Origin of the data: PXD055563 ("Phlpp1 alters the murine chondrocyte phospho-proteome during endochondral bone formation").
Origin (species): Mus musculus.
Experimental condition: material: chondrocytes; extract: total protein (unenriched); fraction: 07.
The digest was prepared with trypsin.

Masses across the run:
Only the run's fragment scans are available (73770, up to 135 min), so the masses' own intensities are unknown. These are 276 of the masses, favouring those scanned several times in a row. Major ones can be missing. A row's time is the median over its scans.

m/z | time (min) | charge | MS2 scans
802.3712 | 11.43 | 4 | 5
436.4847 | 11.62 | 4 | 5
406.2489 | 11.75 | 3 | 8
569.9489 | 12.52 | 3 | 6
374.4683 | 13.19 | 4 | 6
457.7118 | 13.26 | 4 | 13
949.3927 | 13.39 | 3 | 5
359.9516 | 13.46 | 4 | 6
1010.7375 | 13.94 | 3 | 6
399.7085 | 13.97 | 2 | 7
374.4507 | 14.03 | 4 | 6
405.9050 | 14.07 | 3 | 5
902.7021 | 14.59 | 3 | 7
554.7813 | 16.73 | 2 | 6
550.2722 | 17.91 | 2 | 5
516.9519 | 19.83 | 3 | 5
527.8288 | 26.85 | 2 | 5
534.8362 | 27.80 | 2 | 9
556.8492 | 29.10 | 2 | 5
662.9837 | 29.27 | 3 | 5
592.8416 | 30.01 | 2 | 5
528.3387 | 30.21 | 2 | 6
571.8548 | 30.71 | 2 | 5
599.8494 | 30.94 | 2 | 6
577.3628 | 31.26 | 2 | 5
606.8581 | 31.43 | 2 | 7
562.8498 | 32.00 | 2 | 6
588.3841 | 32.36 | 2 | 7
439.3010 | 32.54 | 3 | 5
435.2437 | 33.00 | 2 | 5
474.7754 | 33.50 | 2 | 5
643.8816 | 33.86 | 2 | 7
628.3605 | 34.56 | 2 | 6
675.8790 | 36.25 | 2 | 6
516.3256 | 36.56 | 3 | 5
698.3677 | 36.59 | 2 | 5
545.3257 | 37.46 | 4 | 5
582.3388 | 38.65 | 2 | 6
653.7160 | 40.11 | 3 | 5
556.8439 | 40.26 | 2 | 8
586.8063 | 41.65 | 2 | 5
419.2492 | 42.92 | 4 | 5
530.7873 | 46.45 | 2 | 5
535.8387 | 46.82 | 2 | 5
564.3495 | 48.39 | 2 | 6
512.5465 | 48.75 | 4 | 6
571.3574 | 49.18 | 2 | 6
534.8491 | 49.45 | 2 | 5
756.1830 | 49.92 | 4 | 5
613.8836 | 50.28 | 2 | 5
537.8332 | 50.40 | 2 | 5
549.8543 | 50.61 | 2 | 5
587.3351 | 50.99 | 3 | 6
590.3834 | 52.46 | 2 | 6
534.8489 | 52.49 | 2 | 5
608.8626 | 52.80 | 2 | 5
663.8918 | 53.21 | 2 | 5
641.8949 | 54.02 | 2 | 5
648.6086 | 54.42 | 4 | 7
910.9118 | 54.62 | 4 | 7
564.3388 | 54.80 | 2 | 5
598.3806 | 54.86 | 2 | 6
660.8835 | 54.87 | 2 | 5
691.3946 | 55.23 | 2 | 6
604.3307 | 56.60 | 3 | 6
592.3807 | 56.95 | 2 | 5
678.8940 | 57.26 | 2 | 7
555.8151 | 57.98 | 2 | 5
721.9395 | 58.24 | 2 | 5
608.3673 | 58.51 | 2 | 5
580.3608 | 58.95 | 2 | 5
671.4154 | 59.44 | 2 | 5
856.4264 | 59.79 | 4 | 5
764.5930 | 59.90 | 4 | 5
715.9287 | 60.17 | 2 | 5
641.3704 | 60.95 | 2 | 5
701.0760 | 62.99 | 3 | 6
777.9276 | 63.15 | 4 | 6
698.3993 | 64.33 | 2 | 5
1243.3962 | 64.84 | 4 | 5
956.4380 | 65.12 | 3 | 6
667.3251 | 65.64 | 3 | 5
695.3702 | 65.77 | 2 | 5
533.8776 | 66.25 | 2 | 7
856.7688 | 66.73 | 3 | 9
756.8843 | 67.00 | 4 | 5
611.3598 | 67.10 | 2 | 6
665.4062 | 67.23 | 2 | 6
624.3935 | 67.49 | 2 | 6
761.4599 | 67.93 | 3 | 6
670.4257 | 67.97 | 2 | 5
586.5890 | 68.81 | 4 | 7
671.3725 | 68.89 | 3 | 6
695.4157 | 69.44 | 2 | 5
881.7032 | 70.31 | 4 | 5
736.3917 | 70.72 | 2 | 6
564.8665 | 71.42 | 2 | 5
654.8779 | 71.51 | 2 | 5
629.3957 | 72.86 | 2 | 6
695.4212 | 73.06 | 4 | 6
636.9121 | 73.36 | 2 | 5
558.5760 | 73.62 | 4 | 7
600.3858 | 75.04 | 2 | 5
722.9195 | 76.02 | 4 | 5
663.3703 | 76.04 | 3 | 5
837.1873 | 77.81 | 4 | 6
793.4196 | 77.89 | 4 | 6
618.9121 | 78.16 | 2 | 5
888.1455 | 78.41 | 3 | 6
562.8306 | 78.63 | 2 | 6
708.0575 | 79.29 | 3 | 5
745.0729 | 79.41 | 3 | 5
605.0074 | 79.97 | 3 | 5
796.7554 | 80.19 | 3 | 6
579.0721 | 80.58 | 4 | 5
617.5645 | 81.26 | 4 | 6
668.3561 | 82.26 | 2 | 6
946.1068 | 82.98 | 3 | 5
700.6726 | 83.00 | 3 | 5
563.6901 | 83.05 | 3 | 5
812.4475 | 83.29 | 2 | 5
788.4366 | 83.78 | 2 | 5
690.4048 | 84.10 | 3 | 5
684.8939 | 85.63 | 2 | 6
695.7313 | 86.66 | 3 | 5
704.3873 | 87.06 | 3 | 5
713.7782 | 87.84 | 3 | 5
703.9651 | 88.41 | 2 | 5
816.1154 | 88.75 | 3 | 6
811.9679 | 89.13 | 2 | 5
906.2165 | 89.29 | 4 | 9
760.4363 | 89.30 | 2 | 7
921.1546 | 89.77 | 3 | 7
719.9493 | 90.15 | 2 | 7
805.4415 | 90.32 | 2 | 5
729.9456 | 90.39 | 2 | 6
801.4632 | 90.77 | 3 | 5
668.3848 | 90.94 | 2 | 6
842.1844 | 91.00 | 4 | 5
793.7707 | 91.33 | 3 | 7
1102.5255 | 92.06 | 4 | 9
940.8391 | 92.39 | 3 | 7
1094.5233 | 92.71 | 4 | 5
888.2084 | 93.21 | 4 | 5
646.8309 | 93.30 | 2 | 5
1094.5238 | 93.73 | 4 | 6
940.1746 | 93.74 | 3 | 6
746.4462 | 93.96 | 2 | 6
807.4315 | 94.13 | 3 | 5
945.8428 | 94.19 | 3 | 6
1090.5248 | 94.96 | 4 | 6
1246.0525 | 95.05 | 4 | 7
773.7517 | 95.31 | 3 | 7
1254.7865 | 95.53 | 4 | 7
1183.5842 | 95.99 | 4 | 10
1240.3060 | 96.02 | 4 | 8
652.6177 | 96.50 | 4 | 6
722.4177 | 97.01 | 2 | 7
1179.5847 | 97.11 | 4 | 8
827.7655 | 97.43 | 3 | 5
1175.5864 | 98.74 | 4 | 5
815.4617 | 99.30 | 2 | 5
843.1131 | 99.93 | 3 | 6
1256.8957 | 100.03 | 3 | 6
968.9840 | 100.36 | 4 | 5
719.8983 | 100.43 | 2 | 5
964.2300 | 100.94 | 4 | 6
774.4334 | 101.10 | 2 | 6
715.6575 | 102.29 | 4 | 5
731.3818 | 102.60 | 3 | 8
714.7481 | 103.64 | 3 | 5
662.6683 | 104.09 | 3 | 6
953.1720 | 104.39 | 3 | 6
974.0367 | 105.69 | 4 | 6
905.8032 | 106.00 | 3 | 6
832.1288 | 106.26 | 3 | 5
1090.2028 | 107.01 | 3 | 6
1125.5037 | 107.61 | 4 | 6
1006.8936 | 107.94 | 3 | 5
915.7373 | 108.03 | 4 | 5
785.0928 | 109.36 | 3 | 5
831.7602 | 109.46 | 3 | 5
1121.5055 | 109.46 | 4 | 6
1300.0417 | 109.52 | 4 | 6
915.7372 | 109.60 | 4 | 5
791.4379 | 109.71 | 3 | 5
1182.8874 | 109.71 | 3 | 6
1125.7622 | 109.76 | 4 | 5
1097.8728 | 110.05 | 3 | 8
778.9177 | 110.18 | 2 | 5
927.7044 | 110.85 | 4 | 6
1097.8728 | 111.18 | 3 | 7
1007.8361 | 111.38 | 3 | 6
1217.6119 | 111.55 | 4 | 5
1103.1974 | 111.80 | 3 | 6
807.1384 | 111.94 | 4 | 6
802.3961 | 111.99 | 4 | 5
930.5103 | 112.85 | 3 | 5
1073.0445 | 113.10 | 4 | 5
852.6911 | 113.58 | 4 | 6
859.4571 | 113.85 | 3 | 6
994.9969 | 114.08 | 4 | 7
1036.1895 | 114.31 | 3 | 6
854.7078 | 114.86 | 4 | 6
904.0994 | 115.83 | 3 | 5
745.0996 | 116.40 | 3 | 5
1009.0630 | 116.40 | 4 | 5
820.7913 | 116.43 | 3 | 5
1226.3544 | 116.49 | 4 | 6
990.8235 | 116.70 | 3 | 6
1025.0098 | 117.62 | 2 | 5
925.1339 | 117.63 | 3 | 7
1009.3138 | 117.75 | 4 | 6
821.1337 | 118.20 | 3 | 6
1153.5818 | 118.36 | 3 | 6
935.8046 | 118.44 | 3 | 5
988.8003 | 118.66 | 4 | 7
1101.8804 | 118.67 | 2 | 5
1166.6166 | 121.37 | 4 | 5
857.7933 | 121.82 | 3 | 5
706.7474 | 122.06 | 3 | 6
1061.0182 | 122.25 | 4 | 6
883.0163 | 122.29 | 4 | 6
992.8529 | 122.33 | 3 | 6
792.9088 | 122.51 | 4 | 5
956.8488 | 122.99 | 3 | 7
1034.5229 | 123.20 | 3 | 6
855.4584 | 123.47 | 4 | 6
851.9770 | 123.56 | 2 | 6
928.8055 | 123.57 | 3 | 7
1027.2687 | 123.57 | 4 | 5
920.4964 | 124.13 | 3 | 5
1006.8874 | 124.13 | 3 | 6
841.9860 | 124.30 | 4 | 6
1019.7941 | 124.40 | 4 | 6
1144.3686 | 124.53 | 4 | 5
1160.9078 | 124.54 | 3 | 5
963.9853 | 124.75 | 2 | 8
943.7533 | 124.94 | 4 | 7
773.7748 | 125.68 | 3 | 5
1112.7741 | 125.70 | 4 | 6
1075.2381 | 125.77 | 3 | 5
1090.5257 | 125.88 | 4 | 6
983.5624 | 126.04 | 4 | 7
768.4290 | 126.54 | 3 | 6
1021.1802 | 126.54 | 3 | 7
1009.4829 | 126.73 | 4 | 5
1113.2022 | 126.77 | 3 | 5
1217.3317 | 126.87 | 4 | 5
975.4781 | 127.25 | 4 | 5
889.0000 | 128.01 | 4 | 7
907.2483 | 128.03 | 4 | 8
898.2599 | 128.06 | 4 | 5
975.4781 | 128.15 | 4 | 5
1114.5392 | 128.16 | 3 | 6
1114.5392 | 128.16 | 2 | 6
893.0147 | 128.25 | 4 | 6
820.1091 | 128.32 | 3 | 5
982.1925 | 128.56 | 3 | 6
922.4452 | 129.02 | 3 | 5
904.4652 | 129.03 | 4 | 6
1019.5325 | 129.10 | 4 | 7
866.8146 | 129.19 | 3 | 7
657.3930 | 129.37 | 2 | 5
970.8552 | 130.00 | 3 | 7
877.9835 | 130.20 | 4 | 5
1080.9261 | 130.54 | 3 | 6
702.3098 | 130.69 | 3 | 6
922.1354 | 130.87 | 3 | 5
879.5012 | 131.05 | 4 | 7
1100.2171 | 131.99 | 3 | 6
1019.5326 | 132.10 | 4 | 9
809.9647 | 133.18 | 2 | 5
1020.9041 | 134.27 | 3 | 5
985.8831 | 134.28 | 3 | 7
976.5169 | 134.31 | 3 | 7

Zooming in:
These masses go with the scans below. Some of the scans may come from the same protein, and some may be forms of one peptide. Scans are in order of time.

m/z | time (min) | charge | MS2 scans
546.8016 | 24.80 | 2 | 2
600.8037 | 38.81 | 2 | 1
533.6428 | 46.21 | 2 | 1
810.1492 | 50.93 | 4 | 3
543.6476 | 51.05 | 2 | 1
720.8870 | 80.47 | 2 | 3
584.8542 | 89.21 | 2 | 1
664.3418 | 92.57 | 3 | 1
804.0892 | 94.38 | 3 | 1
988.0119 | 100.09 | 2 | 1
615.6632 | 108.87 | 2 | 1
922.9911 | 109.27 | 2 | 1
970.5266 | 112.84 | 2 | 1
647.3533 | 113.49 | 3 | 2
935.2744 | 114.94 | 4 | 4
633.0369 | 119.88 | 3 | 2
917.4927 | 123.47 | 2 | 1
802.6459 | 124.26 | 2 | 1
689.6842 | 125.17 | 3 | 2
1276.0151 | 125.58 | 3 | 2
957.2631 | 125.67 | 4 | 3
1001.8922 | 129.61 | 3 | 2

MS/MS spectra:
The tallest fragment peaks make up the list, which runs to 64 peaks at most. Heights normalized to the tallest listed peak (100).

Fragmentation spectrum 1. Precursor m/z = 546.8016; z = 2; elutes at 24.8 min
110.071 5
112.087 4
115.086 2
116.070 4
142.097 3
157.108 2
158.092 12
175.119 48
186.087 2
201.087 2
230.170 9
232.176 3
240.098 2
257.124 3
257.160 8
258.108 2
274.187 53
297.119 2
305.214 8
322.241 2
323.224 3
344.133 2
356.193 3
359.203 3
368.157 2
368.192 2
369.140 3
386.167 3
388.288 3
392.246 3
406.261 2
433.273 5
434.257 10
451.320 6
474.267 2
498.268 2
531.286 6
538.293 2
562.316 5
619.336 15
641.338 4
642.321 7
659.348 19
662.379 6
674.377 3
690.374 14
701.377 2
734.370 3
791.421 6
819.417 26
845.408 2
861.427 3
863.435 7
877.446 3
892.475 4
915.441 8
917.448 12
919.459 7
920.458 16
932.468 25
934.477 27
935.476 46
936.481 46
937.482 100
Annotation: 112.087 (imm. R-NH3), 157.108 (y_1-H2O), 158.092 (y_1-NH3), 175.119 (y_1), 240.098 (int(GAE-H2O)), 257.124 (int(QGA)), 257.160 (y_2-NH3), 258.108 (int(GAE)), 274.187 (y_2), 305.214 (whole tag), 386.167 (int(QGAE)), 406.261 (a_1), 434.257 (b_1), 474.267 (y_4), 531.286 (y_5), 538.293 (parent-NH3 2+), 562.316 (b_2), 619.336 (b_3), 641.338 (y_6-H2O), 642.321 (y_6-NH3), 659.348 (y_6), 662.379 (a_4), 690.374 (b_4), 791.421 (a_5), 819.417 (b_5)
First choice: (+304.21)-EQGAEVR (prob. 0.90)
Source protein: Carbohydrate sulfotransferase 7 (Chst7, Q9EP78)

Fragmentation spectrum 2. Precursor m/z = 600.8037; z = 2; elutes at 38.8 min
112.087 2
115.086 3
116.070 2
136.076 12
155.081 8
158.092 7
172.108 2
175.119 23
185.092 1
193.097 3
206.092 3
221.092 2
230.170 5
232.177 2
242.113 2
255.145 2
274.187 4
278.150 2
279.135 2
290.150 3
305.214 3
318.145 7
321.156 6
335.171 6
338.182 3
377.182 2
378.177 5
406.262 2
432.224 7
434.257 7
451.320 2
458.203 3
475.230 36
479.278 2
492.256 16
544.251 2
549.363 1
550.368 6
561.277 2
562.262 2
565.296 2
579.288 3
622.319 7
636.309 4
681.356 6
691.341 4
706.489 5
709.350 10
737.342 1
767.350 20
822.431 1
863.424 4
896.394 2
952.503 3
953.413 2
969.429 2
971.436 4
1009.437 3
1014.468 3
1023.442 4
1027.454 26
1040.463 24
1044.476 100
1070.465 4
Annotation: 112.087 (imm. R-NH3), 136.076 (imm. Y), 158.092 (y_1-NH3), 175.119 (y_1), 242.113 (int(GSP)), 290.150 (y_5 2+), 305.214 (whole tag), 318.145 (int(PGY)), 321.156 (y_2-NH3), 338.182 (y_2), 378.177 (y_3-NH3), 406.262 (a_1), 434.257 (b_1), 475.230 (y_4-NH3), 492.256 (y_4), 561.277 (y_5-H2O), 562.262 (y_5-NH3), 565.296 (b_2), 579.288 (y_5), 622.319 (b_3), 636.309 (y_6), 681.356 (a_4), 691.341 (b_4-H2O), 709.350 (b_4), 767.350 (y_7), 863.424 (b_6)
First choice: (+304.21)-EMGSPGYR (prob. 0.99)
Source protein: Large ribosomal subunit protein uL30-like 1 (Rpl7l1, Q9D8M4)

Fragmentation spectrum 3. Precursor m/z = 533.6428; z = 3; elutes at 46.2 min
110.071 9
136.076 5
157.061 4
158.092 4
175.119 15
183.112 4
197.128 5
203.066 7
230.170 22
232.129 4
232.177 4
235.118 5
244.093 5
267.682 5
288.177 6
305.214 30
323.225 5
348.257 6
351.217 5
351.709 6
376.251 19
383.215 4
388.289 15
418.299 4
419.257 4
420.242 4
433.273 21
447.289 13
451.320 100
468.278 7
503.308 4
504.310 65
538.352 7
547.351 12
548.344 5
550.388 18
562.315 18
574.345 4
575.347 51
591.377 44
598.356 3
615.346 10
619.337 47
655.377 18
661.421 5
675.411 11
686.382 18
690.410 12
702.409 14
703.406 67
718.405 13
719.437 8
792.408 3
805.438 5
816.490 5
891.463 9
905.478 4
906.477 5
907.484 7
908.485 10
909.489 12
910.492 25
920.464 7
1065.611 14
Annotation: 305.214 (whole tag), 348.257 (a_1), 376.251 (b_1), 447.289 (b_2), 451.320 (y_1), 504.310 (b_3), 547.351 (a_4), 575.347 (b_4), 591.377 (y_3-CH4SO), 598.356 (y_2), 655.377 (y_3), 675.411 (a_5), 686.382 (b_5-NH3), 703.406 (b_5), 719.437 (y_4-CH4SO), 816.490 (b_6)
First choice: (+304.21)-AAGAQIQGM(+15.99)K(+304.21) (prob. 0.99)
Source protein: NAD(P) transhydrogenase, mitochondrial (Nnt, Q61941)

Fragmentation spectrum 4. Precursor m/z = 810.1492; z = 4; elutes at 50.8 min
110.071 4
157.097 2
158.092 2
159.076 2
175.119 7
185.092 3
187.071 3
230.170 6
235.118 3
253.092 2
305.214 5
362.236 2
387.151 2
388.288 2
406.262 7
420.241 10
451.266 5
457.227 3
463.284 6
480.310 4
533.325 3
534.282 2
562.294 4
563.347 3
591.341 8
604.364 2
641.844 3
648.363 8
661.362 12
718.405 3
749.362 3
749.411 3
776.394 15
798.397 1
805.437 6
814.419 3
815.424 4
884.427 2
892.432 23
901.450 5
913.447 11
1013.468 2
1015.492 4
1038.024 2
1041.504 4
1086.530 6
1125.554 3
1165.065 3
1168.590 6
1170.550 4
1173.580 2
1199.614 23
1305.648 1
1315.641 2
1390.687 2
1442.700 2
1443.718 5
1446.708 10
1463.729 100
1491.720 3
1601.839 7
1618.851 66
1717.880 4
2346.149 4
Annotation: 110.071 (imm. H), 158.092 (y_1-NH3), 175.119 (y_1), 305.214 (whole tag), 387.151 (int(DPSS)), 406.262 (b_1), 457.227 (y_8 2+), 463.284 (b_2), 562.294 (y_5), 563.347 (a_3), 591.341 (b_3), 648.363 (b_4), 661.362 (y_6), 776.394 (y_7), 805.437 (int(DK(+304.21)EQ)), 892.432 (b_6), 913.447 (y_8), 1038.024 (y_15 2+), 1041.504 (y_9), 1165.065 (y_18-NH3 2+), 1170.550 (y_10), 1173.580 (y_18 2+), 1717.880 (y_12), 2346.149 (y_18)
First choice: (+304.21)-TGQGEDPSSDELDK(+304.21)EQHDVTNATR (prob. 0.99)
Source protein: E3 UFM1-protein ligase 1 (Ufl1, Q8CCJ3)

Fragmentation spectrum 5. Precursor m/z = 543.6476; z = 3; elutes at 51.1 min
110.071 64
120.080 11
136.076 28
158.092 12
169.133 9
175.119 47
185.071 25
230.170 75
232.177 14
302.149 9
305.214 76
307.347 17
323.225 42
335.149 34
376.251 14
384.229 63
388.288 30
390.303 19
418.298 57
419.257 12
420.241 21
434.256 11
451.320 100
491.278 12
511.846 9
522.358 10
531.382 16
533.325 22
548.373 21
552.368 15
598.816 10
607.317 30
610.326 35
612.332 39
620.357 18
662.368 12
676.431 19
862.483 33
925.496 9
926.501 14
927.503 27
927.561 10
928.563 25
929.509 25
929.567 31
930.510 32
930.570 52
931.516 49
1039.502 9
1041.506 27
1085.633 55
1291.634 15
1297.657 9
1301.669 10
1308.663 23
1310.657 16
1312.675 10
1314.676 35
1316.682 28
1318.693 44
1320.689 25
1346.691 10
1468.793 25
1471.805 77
Annotation: 305.214 (whole tag), 384.229 (y_3 2+), 390.303 (a_1), 418.298 (b_1), 451.320 (y_1), 531.382 (b_2), 862.483 (b_5)
First choice: (+304.21)-IISEDC(+57.02)RK(+304.21) (prob. 0.90)
Source protein: 7-methylguanosine phosphate-specific 5'-nucleotidase (Nt5c3b, Q3UFY7)

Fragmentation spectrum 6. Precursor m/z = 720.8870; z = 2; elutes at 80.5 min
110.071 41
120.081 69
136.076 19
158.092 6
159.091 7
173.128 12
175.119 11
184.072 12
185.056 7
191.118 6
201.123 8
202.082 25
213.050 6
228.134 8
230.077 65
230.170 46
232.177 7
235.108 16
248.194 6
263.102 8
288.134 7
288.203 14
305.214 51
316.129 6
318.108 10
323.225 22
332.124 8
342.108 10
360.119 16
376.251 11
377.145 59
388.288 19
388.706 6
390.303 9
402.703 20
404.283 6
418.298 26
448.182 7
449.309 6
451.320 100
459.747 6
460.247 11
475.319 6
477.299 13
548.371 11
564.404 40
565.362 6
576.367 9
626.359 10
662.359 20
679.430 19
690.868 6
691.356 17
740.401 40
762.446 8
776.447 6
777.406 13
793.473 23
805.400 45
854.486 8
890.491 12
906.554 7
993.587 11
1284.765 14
Annotation: 120.081 (imm. F), 202.082 (a_2), 213.050 (b_2-NH3), 230.077 (b_2), 305.214 (whole tag), 360.119 (b_3-NH3), 377.145 (b_3), 448.182 (b_4), 451.320 (y_1), 564.404 (y_2), 679.430 (y_3), 776.447 (y_4-NH3), 793.473 (y_4), 906.554 (y_5), 993.587 (y_6)
First choice: NDFASLNDLK(+304.21) (prob. 0.99)
Source protein: Epiphycan (Epyc, P70186)

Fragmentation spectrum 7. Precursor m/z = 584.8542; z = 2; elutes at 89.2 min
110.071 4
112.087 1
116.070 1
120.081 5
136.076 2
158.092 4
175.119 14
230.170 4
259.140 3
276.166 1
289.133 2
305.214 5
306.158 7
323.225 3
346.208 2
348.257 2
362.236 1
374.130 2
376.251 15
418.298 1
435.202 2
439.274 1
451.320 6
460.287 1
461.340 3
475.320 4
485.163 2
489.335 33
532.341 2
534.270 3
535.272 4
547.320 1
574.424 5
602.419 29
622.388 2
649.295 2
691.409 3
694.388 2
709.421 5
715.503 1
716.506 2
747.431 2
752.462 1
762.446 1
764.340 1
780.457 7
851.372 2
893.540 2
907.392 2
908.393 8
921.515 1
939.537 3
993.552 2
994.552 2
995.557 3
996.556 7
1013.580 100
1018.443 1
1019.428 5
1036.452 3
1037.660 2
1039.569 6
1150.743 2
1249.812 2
Annotation: 112.087 (imm. R-NH3), 120.081 (imm. F), 158.092 (y_1-NH3), 175.119 (y_1), 259.140 (y_2-NH3), 276.166 (y_2), 305.214 (whole tag), 362.236 (b_1), 460.287 (y_4), 475.320 (b_2), 547.320 (y_5), 622.388 (b_3), 691.409 (b_4-H2O), 694.388 (y_6), 709.421 (b_4), 752.462 (a_5), 762.446 (b_5-H2O), 780.457 (b_5), 893.540 (b_6)
First choice: (+304.21)-GLFSAITR (prob. 0.99)
Source protein: E3 UFM1-protein ligase 1 (Ufl1, Q8CCJ3)

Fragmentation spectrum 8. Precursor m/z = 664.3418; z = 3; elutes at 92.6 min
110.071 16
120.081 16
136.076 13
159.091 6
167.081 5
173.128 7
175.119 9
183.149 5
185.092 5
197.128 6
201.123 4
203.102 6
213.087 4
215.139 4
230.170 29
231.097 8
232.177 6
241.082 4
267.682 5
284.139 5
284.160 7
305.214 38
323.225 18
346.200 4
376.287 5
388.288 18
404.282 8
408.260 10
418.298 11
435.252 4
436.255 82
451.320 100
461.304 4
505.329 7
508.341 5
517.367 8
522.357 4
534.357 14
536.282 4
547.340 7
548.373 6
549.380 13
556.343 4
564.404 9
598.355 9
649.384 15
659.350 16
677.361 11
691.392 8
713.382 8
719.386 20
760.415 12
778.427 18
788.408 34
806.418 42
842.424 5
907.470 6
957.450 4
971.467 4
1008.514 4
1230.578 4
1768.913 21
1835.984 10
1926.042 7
Annotation: 159.091 (imm. W), 173.128 (int(SI-CO)), 197.128 (int(IT-H2O)), 201.123 (int(SI)), 203.102 (int(TE-CO)), 213.087 (int(TE-H2O)), 215.139 (int(IT)), 231.097 (int(TE)), 284.139 (int(PW)), 305.214 (whole tag), 408.260 (a_1), 436.255 (b_1), 451.320 (y_1), 534.357 (y_2-CH4SO), 598.355 (y_2), 649.384 (y_3-CH4SO), 691.392 (a_3), 713.382 (y_3), 719.386 (b_3), 778.427 (a_4), 788.408 (b_4-H2O), 806.418 (b_4), 842.424 (y_4), 907.470 (y_5-CH4SO), 971.467 (y_5), 1008.514 (y_6-CH4SO)
First choice: (+304.21)-MPWSITEEDM(+15.99)K(+304.21) (prob. 0.99)
Source protein: Exosome complex exonuclease RRP44 (Dis3, Q9CSH3)

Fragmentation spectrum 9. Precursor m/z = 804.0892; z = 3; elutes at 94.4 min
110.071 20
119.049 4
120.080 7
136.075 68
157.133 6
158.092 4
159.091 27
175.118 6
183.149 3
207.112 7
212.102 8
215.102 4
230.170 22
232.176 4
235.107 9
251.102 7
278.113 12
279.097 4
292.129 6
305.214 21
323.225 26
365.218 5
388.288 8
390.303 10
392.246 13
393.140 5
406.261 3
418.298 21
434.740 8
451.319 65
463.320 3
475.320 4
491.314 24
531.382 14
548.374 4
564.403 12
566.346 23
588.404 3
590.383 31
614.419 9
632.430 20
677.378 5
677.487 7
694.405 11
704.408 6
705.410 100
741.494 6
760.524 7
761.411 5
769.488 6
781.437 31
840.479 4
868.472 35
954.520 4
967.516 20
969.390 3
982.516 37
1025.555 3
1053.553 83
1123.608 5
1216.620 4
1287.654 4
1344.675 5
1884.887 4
Annotation: 136.075 (imm. Y), 159.091 (imm. W), 207.112 (int(AY-CO)), 215.102 (int(VD)), 235.107 (int(AY)), 251.102 (int(DY-CO)), 278.113 (int(YN)), 279.097 (int(DY)), 292.129 (int(YAG)), 305.214 (whole tag), 392.246 (b_1), 393.140 (int(DYN)), 451.319 (y_1), 463.320 (a_2), 491.314 (b_2), 566.346 (y_2), 590.383 (b_3), 677.378 (y_3-NH3), 694.405 (y_3), 705.410 (b_4), 781.437 (y_4), 840.479 (a_5), 868.472 (b_5), 954.520 (a_6), 967.516 (y_5), 982.516 (b_6), 1025.555 (a_7), 1053.553 (b_7), 1123.608 (y_7), 1216.620 (b_8), 1287.654 (b_9), 1344.675 (b_10)
First choice: (+304.21)-SVVDYNAYAGVWSQDK(+304.21) (prob. 0.99)
Source protein: YTH domain-containing family protein 3 (Ythdf3, Q8BYK6)

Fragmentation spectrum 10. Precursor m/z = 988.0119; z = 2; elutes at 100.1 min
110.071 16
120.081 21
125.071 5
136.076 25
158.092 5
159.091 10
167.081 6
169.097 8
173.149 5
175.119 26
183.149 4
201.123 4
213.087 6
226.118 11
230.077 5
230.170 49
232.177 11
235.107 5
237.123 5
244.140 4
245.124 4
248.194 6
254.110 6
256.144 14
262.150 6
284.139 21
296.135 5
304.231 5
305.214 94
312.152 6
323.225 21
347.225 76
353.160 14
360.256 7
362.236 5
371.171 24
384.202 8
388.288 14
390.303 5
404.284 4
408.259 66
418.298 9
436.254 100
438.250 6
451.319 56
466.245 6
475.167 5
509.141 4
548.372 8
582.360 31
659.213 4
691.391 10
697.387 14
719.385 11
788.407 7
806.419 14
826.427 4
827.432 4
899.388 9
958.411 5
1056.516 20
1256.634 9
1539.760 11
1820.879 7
Compared with scan 8, this peptide measures about 15.99 Da lighter. Recurring here: that scan's b_1, b_3, b_4 and y_1. Shifted by that mass: scan 8's y_2 to 582.360, y_3 to 697.387, y_4 to 826.427.
Annotation: 159.091 (imm. W), 305.214 (whole tag), 353.160 (int(PWS-H2O)), 371.171 (int(PWS)), 408.259 (a_1), 436.254 (b_1), 451.319 (y_1), 475.167 (int(TEED)), 582.360 (y_2), 691.391 (a_3), 697.387 (y_3), 719.385 (b_3), 788.407 (b_4-H2O), 806.419 (b_4), 826.427 (y_4), 827.432 (y_4 13C), 1056.516 (y_6), 1256.634 (y_8), 1539.760 (y_10)
First choice: (+304.21)-MPWSITEEDMK(+304.21) (prob. 0.99)
Source protein: Exosome complex exonuclease RRP44 (Dis3, Q9CSH3)

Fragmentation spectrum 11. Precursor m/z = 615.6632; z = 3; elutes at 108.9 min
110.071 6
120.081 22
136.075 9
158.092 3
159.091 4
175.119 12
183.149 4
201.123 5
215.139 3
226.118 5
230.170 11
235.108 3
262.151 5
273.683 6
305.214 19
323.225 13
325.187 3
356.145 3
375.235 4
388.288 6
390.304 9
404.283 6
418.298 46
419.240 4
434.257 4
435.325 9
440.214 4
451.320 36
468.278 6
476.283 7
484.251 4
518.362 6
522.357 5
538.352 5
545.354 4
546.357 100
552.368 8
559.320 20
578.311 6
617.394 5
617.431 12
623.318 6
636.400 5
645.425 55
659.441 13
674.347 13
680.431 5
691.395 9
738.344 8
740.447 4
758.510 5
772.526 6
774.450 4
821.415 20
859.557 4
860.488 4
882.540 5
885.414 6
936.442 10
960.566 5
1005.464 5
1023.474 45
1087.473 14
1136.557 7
Annotation: 120.081 (imm. F), 158.092 (y_1-NH3), 175.119 (y_1), 201.123 (int(IS)), 215.139 (int(TL)), 262.151 (y_2), 305.214 (whole tag), 375.235 (y_3), 390.304 (a_1), 418.298 (b_1), 476.283 (y_4), 518.362 (a_2), 546.357 (b_2), 559.320 (y_5-CH4SO), 617.431 (a_3), 623.318 (y_5), 645.425 (b_3), 674.347 (y_6-CH4SO), 738.344 (y_6), 758.510 (b_4), 821.415 (y_7-CH4SO), 885.414 (y_7), 936.442 (y_8-CH4SO), 960.566 (b_6), 1023.474 (y_9-CH4SO), 1087.473 (y_9), 1136.557 (y_10-CH4SO)
First choice: (+304.21)-LQVISDFDM(+15.99)TLSR (prob. 0.99)
Source protein: 7-methylguanosine phosphate-specific 5'-nucleotidase (Nt5c3b, Q3UFY7)

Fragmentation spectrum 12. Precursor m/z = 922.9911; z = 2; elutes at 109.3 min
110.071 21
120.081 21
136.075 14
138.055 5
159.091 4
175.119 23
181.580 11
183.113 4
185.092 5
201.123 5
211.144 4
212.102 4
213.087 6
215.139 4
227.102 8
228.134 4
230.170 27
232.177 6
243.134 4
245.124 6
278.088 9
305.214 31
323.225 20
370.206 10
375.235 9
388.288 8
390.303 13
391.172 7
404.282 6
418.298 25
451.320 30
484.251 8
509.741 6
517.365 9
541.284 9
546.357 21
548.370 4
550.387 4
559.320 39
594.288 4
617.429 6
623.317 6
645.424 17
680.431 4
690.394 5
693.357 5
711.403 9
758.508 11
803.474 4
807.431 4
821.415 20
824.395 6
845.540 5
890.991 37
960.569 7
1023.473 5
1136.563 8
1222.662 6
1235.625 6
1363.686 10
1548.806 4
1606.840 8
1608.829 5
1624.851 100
The same neutral mass as scan 11, at another charge and at about the same time. Recurring here: that scan's b_1, b_2, b_3, b_4, b_6, y_1, y_3 and y_5.
Annotation: 120.081 (imm. F), 175.119 (y_1), 245.124 (y_2-NH3), 305.214 (whole tag), 375.235 (y_3), 390.303 (a_1), 418.298 (b_1), 546.357 (b_2), 559.320 (y_5-CH4SO), 617.429 (a_3), 623.317 (y_5), 645.424 (b_3), 758.508 (b_4), 821.415 (y_7-CH4SO), 845.540 (b_5), 890.991 (parent-CH4SO 2+), 960.569 (b_6), 1023.473 (y_9-CH4SO), 1136.563 (y_10-CH4SO), 1222.662 (b_8), 1235.625 (y_11-CH4SO), 1363.686 (y_12-CH4SO)
First choice: (+304.21)-LQVISDFDM(+15.99)TLSR (prob. 0.99)
Source protein: 7-methylguanosine phosphate-specific 5'-nucleotidase (Nt5c3b, Q3UFY7)

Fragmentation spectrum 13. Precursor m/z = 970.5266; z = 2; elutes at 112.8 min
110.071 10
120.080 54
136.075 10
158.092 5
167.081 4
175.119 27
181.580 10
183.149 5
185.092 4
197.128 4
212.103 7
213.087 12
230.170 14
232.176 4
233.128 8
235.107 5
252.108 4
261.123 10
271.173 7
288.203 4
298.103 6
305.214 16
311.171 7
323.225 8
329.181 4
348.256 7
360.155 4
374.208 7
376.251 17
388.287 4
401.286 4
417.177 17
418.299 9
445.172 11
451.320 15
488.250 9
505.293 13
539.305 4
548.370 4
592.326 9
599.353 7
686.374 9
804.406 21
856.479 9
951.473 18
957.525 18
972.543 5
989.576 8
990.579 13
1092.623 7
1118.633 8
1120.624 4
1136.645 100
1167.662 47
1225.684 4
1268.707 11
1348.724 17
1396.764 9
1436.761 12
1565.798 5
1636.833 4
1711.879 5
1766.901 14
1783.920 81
Annotation: 120.080 (imm. F), 136.075 (imm. Y), 158.092 (y_1-NH3), 167.081 (int(SP-H2O)), 175.119 (y_1), 185.092 (int(SP)), 213.087 (int(PD)), 233.128 (int(PY-CO)), 261.123 (int(PY)), 271.173 (y_2-NH3), 288.203 (y_2), 305.214 (whole tag), 311.171 (int(LNT-H2O)), 329.181 (int(LNT)), 348.256 (a_1), 360.155 (int(PDF)), 374.208 (int(PYL)), 376.251 (b_1), 401.286 (y_3), 488.250 (int(PYLN)), 505.293 (b_2), 592.326 (b_3), 599.353 (y_5-NH3), 804.406 (b_5), 951.473 (b_6), 972.543 (y_8-NH3), 989.576 (y_8), 1118.633 (y_9-H2O), 1136.645 (y_9), 1348.724 (y_11)
First choice: (+304.21)-AESPDFPYLNTLLR (prob. 0.99)
Source protein: Exosome complex exonuclease RRP44 (Dis3, Q9CSH3)

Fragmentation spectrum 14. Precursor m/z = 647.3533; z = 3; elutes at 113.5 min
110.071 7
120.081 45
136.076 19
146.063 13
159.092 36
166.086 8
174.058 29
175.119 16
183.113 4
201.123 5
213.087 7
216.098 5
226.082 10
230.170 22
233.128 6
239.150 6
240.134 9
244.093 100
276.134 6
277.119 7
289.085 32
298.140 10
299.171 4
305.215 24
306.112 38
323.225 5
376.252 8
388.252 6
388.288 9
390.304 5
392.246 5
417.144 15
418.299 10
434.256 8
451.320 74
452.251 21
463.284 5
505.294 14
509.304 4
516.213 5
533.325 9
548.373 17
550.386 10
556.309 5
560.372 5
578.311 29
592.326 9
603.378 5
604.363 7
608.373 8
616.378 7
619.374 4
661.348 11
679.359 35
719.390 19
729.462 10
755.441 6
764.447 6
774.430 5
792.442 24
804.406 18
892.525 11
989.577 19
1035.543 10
The same neutral mass as scan 13, in a different charge state. Shared peaks include scan 13's b_1, b_2, b_3, b_5, y_1 and y_8.
Annotation: 120.081 (imm. F), 136.076 (imm. Y), 175.119 (y_1), 305.215 (whole tag), 376.252 (b_1), 505.294 (b_2), 592.326 (b_3), 616.378 (y_5), 729.462 (y_6), 804.406 (b_5), 892.525 (y_7), 989.577 (y_8)
First choice: (+304.21)-AESPDFPYLNTLLR (prob. 0.99)
Source protein: Exosome complex exonuclease RRP44 (Dis3, Q9CSH3)

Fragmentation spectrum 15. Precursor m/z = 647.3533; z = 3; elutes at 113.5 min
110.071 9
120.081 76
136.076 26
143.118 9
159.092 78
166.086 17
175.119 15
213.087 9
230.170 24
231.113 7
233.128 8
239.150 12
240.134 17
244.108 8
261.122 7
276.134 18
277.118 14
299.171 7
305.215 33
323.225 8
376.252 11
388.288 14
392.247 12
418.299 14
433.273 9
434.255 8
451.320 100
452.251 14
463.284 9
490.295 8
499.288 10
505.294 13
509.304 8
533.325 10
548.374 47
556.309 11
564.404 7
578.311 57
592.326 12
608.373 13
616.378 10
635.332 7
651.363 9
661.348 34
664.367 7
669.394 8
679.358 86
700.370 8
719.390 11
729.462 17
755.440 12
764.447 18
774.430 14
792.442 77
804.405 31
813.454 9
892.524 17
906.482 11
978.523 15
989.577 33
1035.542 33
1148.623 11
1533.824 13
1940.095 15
The same precursor as scan 14 and at about the same time. Recurring here: that scan's b_2, b_3, b_5, y_1, y_5, y_6, y_7 and y_8.
Annotation: 120.081 (imm. F), 136.076 (imm. Y), 175.119 (y_1), 305.215 (whole tag), 376.252 (b_1), 505.294 (b_2), 592.326 (b_3), 616.378 (y_5), 729.462 (y_6), 804.405 (b_5), 892.524 (y_7), 989.577 (y_8)
First choice: (+304.21)-AESPDFPYLNTLLR (prob. 0.99)
Source protein: Exosome complex exonuclease RRP44 (Dis3, Q9CSH3)

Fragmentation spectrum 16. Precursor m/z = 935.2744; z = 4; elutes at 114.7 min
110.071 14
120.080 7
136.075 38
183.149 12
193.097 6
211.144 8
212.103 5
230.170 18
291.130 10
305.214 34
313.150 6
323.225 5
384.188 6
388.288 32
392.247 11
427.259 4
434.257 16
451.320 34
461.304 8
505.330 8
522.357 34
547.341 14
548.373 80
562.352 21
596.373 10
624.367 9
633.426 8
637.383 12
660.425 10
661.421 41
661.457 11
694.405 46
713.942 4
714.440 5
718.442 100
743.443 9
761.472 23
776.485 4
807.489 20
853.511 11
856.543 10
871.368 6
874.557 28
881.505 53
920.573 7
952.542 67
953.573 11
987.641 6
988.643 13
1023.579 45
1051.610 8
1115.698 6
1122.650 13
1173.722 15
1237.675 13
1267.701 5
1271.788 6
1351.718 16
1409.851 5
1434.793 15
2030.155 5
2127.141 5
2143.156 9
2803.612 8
Annotation: 120.080 (imm. F), 136.075 (imm. Y), 183.149 (int(PI-CO)), 211.144 (int(PI)), 212.103 (int(NP)), 305.214 (whole tag), 313.150 (int(PNT)), 384.188 (int(PNTA)), 392.247 (b_1), 451.320 (y_1), 505.330 (b_2), 522.357 (y_2), 562.352 (b_3), 596.373 (int(YK(+304.21))), 633.426 (a_4), 637.383 (y_3), 661.421 (b_4), 694.405 (y_4), 718.442 (b_5), 743.443 (int(FYK(+304.21))), 807.489 (y_5), 853.511 (a_6), 881.505 (b_6), 920.573 (y_6), 952.542 (b_7), 953.573 (int(PIFYK(+304.21))), 1023.579 (b_8), 1051.610 (y_7), 1122.650 (b_9), 1237.675 (b_10), 1351.718 (b_11), 1434.793 (y_11), 2030.155 (y_13)
First choice: (+304.21)-SLGVGYAAVDNPIFYK(+304.21)PNTAMLLGDAK(+304.21) (prob. 0.99)
Source protein: NAD(P) transhydrogenase, mitochondrial (Nnt, Q61941)

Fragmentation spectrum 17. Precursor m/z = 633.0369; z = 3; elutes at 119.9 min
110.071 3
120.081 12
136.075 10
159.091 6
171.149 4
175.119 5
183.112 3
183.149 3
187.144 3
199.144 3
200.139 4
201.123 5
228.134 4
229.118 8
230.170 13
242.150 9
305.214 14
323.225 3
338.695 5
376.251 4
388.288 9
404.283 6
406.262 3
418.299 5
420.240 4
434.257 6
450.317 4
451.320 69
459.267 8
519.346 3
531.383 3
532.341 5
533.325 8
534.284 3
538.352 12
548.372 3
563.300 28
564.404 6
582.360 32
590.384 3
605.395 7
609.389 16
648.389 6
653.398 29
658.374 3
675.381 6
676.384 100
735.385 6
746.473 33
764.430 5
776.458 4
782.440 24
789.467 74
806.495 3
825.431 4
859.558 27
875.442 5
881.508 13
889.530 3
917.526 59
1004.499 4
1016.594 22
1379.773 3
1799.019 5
Annotation: 171.149 (int(VV-CO)), 199.144 (int(VV)), 200.139 (int(QV-CO)), 201.123 (int(VE-CO)), 228.134 (int(QV)), 229.118 (int(VE)), 242.150 (int(LQ)), 305.214 (whole tag), 406.262 (a_1), 434.257 (b_1), 451.320 (y_1), 563.300 (b_2), 582.360 (y_2), 648.389 (a_3), 653.398 (y_3), 658.374 (b_3-H2O), 676.384 (b_3), 764.430 (y_4-H2O), 782.440 (y_4), 789.467 (b_4), 881.508 (y_5), 889.530 (a_5), 917.526 (b_5), 1016.594 (b_6)
First choice: (+304.21)-EELLQVVEAMK(+304.21) (prob. 0.99)
Source protein: Kinesin-like protein KIF20A (Kif20a, P97329)

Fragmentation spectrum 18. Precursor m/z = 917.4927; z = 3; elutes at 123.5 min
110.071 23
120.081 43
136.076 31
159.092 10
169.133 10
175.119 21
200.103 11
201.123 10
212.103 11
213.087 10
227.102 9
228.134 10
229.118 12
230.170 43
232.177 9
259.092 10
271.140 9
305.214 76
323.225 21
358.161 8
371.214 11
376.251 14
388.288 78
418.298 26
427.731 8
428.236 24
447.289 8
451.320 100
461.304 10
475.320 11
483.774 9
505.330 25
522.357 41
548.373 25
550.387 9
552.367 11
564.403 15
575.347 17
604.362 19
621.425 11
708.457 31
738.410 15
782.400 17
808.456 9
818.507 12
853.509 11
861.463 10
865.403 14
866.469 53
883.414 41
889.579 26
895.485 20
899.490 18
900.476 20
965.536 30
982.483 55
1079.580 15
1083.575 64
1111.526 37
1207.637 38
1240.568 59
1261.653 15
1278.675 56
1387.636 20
Annotation: 120.081 (imm. F), 305.214 (whole tag), 358.161 (int(VEE)), 451.320 (y_1), 505.330 (y_2-NH3), 522.357 (y_2), 621.425 (y_3), 708.457 (y_4), 865.403 (b_5-H2O), 883.414 (b_5), 982.483 (b_6), 1111.526 (b_7), 1240.568 (b_8), 1387.636 (b_9)
First choice: (+304.21)-ETNSM(+15.99)VEEFMLLANISVAK(+304.21) (prob. 0.99)
Source protein: Exosome complex exonuclease RRP44 (Dis3, Q9CSH3)

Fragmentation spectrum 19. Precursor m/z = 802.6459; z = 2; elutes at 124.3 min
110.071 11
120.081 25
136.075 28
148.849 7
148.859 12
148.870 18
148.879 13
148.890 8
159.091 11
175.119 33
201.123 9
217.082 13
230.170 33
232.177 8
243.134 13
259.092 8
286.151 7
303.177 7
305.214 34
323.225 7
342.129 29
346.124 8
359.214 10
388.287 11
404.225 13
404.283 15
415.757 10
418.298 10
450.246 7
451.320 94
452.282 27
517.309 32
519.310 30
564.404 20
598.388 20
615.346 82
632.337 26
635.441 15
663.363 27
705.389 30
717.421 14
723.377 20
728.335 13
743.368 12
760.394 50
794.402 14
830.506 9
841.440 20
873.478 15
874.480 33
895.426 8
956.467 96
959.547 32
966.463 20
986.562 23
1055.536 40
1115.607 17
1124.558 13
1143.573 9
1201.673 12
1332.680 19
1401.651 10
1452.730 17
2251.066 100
Annotation: nothing assigned
First choice: no reliable match

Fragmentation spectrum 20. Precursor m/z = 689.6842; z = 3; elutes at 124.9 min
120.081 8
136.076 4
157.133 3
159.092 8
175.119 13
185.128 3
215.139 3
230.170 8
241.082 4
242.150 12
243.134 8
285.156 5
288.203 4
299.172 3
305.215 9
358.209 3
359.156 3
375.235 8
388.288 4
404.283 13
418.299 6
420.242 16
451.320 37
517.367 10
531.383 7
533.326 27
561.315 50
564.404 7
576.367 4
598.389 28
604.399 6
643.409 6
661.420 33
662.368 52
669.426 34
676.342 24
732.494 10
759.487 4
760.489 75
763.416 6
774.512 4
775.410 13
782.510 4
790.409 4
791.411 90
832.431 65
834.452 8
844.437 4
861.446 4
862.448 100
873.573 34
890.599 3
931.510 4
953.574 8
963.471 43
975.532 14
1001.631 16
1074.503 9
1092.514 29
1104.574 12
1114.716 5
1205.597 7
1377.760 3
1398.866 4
Annotation: 157.133 (int(AL-CO)), 159.092 (imm. W), 175.119 (y_1), 185.128 (int(AL)), 215.139 (int(LE-CO)), 243.134 (int(LE)), 288.203 (y_2), 305.215 (whole tag), 358.209 (y_3-NH3), 375.235 (y_3), 420.242 (b_1), 533.326 (b_2), 561.315 (y_4), 662.368 (b_3), 676.342 (y_5), 763.416 (a_4), 775.410 (y_6), 791.411 (b_4), 832.431 (y_7), 834.452 (a_5), 844.437 (b_5-H2O), 862.448 (b_5), 963.471 (y_8), 975.532 (b_6), 1074.503 (y_9-H2O), 1092.514 (y_9), 1104.574 (b_7), 1205.597 (y_10)
First choice: (+304.21)-DLEEALEMGVDWSLR (prob. 0.99)
Source protein: RNA-splicing ligase RtcB homolog (Rtcb, Q99LF4)
Further peaks fit a co-eluting peptide: (+304.21)-VISGVLQLGNIAFK(+304.21), 3+, precursor 689.77. Ions: 451.320 (y_1), 517.367 (b_2), 598.389 (y_2), 604.399 (b_3), 661.420 (b_4), 669.426 (y_3), 760.489 (b_5), 782.510 (y_4), 873.573 (b_6), 953.574 (y_6), 1001.631 (b_7), 1114.716 (b_8), 1398.866 (b_11)

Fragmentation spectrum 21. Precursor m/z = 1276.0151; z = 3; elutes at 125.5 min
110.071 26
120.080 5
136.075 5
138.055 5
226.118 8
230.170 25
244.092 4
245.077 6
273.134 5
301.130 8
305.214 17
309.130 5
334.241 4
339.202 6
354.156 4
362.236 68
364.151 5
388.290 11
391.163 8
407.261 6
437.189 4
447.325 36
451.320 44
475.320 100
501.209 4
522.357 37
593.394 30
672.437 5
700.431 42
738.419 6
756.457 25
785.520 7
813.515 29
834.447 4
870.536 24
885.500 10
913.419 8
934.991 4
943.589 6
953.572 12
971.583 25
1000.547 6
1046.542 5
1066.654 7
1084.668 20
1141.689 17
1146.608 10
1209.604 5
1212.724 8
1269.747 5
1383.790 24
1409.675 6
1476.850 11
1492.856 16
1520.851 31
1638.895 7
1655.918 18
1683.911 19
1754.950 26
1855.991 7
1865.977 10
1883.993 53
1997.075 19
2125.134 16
Annotation: 110.071 (imm. H), 120.080 (imm. F), 136.075 (imm. Y), 226.118 (int(PQ)), 244.092 (int(NE)), 245.077 (int(DE)), 273.134 (int(HY-CO)), 301.130 (int(HY)), 305.214 (whole tag), 309.130 (int(GNH)), 334.241 (a_1), 339.202 (int(LPQ)), 362.236 (b_1), 364.151 (int(YAE)), 391.163 (int(FNE)), 447.325 (a_2), 451.320 (y_1), 475.320 (b_2), 501.209 (int(HYAE)), 522.357 (y_2), 593.394 (y_3), 672.437 (a_4), 700.431 (b_4), 756.457 (y_4), 785.520 (a_5), 813.515 (b_5), 870.536 (b_6), 885.500 (y_5), 943.589 (a_7), 953.572 (b_7-H2O), 971.583 (b_7), 1066.654 (b_8-H2O), 1084.668 (b_8), 1141.689 (b_9), 1146.608 (y_7), 1212.724 (b_10), 1269.747 (b_11), 1383.790 (b_12), 1492.856 (a_13), 1520.851 (b_13), 1655.918 (a_14), 1683.911 (b_14), 1754.950 (b_15), 1855.991 (a_16), 1865.977 (b_16-H2O), 1883.993 (b_16), 1997.075 (b_17), 2125.134 (b_18)
First choice: (+304.21)-GLPQLGTLGAGNHYAEIQVVDEIFNEYAAK(+304.21) (prob. 0.99)
Source protein: RNA-splicing ligase RtcB homolog (Rtcb, Q99LF4)

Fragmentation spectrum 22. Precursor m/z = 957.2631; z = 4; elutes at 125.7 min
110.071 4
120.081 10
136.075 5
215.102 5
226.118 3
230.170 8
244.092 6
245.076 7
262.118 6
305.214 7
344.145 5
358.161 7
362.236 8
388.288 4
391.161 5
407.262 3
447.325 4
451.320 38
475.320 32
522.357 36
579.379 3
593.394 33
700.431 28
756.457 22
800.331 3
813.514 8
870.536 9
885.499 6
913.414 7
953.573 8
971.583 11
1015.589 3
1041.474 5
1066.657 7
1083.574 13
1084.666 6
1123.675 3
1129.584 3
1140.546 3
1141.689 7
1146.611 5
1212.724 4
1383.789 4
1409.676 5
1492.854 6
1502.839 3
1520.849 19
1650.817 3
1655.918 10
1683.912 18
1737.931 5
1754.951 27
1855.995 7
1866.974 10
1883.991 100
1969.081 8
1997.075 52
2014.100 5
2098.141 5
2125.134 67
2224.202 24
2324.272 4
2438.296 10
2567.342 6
The same neutral mass as scan 21, at another charge and at about the same time. The peaks in common include scan 21's b_17, b_18, y_1, y_2, y_3, y_4, y_5 and y_7.
Annotation: 110.071 (imm. H), 120.081 (imm. F), 136.075 (imm. Y), 215.102 (int(VD)), 226.118 (int(PQ)), 244.092 (int(NE)), 245.076 (int(DE)), 262.118 (int(FN)), 305.214 (whole tag), 344.145 (int(VDE)), 358.161 (int(DEI)), 362.236 (b_1), 391.161 (int(FNE)), 447.325 (a_2), 451.320 (y_1), 475.320 (b_2), 522.357 (y_2), 593.394 (y_3), 700.431 (b_4), 756.457 (y_4), 813.514 (b_5), 870.536 (b_6), 885.499 (y_5), 953.573 (b_7-H2O), 971.583 (b_7), 1066.657 (b_8-H2O), 1084.666 (b_8), 1123.675 (b_9-H2O), 1129.584 (y_7-NH3), 1141.689 (b_9), 1146.611 (y_7), 1212.724 (b_10), 1383.789 (b_12), 1492.854 (a_13), 1502.839 (b_13-H2O), 1520.849 (b_13), 1655.918 (a_14), 1683.912 (b_14), 1737.931 (b_15-NH3), 1754.951 (b_15), 1855.995 (a_16), 1866.974 (b_16-NH3), 1883.991 (b_16), 1969.081 (a_17), 1997.075 (b_17), 2125.134 (b_18), 2224.202 (b_19), 2438.296 (b_21), 2567.342 (b_22)
First choice: (+304.21)-GLPQLGTLGAGNHYAEIQVVDEIFNEYAAK(+304.21) (prob. 0.99)
Source protein: RNA-splicing ligase RtcB homolog (Rtcb, Q99LF4)

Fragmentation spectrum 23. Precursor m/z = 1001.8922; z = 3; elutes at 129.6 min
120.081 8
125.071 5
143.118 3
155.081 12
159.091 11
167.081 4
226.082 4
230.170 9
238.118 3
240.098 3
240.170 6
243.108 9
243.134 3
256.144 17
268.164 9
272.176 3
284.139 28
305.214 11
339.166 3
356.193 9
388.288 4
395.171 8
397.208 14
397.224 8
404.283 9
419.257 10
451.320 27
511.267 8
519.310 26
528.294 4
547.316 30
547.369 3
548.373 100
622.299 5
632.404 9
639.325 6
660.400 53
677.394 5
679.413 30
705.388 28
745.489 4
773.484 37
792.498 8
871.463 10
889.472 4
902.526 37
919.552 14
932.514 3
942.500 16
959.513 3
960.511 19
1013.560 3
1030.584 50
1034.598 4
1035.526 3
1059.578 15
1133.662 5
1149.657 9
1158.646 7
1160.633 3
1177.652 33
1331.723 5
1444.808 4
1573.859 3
Annotation: 120.081 (imm. F), 155.081 (int(PG)), 159.091 (imm. W), 243.108 (int(NQ)), 243.134 (int(LE)), 256.144 (int(PW-CO)), 268.164 (int(PGI)), 284.139 (int(PW)), 305.214 (whole tag), 356.193 (int(LNQ)), 397.208 (int(PGIE)), 397.224 (int(PWL)), 419.257 (b_1), 451.320 (y_1), 511.267 (int(PWLN)), 547.316 (b_2), 548.373 (y_2), 632.404 (a_3), 639.325 (int(PWLNQ)), 660.400 (b_3), 679.413 (y_3), 745.489 (a_4), 773.484 (b_4), 792.498 (y_4), 902.526 (b_5), 1013.560 (b_6-NH3), 1030.584 (b_6), 1034.598 (y_6), 1149.657 (a_7), 1160.633 (b_7-NH3), 1177.652 (b_7), 1331.723 (b_9), 1444.808 (b_10), 1573.859 (b_11)
First choice: (+304.21)-NQLLEQFPGIEPWLNQIMPK(+304.21) (prob. 0.99)
Source protein: Malignant T-cell-amplified sequence 1 (Mcts1, Q9DB27)

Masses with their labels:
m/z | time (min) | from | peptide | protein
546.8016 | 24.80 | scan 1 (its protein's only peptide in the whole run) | (+304.21)-EQGAEVR | Chst7 (rests on one peptide)
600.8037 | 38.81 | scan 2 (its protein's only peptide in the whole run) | (+304.21)-EMGSPGYR | Rpl7l1 (rests on one peptide)
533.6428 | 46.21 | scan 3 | (+304.21)-AAGAQIQGM(+15.99)K(+304.21) | Nnt
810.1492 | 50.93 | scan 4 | (+304.21)-TGQGEDPSSDELDK(+304.21)EQHDVTNATR | Ufl1
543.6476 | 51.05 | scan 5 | (+304.21)-IISEDC(+57.02)RK(+304.21) | Nt5c3b
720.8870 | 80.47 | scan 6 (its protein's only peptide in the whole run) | NDFASLNDLK(+304.21) | Epyc (rests on one peptide)
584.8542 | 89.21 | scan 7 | (+304.21)-GLFSAITR | Ufl1
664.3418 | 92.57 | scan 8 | (+304.21)-MPWSITEEDM(+15.99)K(+304.21) | Dis3
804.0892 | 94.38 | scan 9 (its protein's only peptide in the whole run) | (+304.21)-SVVDYNAYAGVWSQDK(+304.21) | Ythdf3 (rests on one peptide)
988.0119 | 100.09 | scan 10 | (+304.21)-MPWSITEEDMK(+304.21) | Dis3
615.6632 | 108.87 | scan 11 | (+304.21)-LQVISDFDM(+15.99)TLSR | Nt5c3b
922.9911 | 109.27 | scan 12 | (+304.21)-LQVISDFDM(+15.99)TLSR | Nt5c3b
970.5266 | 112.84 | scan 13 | (+304.21)-AESPDFPYLNTLLR | Dis3
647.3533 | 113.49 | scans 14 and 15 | (+304.21)-AESPDFPYLNTLLR | Dis3
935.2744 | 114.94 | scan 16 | (+304.21)-SLGVGYAAVDNPIFYK(+304.21)PNTAMLLGDAK(+304.21) | Nnt
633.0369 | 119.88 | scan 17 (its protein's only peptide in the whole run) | (+304.21)-EELLQVVEAMK(+304.21) | Kif20a (rests on one peptide)
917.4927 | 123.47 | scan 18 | (+304.21)-ETNSM(+15.99)VEEFMLLANISVAK(+304.21) | Dis3
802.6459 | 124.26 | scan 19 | unknown | -
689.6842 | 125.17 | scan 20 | (+304.21)-DLEEALEMGVDWSLR | Rtcb
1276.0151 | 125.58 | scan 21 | (+304.21)-GLPQLGTLGAGNHYAEIQVVDEIFNEYAAK(+304.21) | Rtcb
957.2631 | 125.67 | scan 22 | (+304.21)-GLPQLGTLGAGNHYAEIQVVDEIFNEYAAK(+304.21) | Rtcb
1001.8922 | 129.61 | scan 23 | (+304.21)-NQLLEQFPGIEPWLNQIMPK(+304.21) | Mcts1

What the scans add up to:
- Scans 3 and 16: 2 peptides of NAD(P) transhydrogenase, mitochondrial (Nnt, Q61941). These scans cover residues 108-117 and 1044-1070 of its 1086 residues.
- Scans 4 and 7: 2 peptides of E3 UFM1-protein ligase 1 (Ufl1, Q8CCJ3). These scans cover residues 192-199 and 745-768 of its 793 residues.
- Scans 5, 11 and 12: 2 peptides of 7-methylguanosine phosphate-specific 5'-nucleotidase (Nt5c3b, Q3UFY7). These scans cover residues 36-48 and 68-75 of its 300 residues.
- Scans 8, 10, 13, 14, 15 and 18: 3 peptides of Exosome complex exonuclease RRP44 (Dis3, Q9CSH3). These scans cover residues 455-465, 658-676 and 728-741 of its 958 residues.
- Scans 20, 21 and 22: 2 peptides of RNA-splicing ligase RtcB homolog (Rtcb, Q99LF4). These scans cover residues 167-181 and 215-244 of its 505 residues.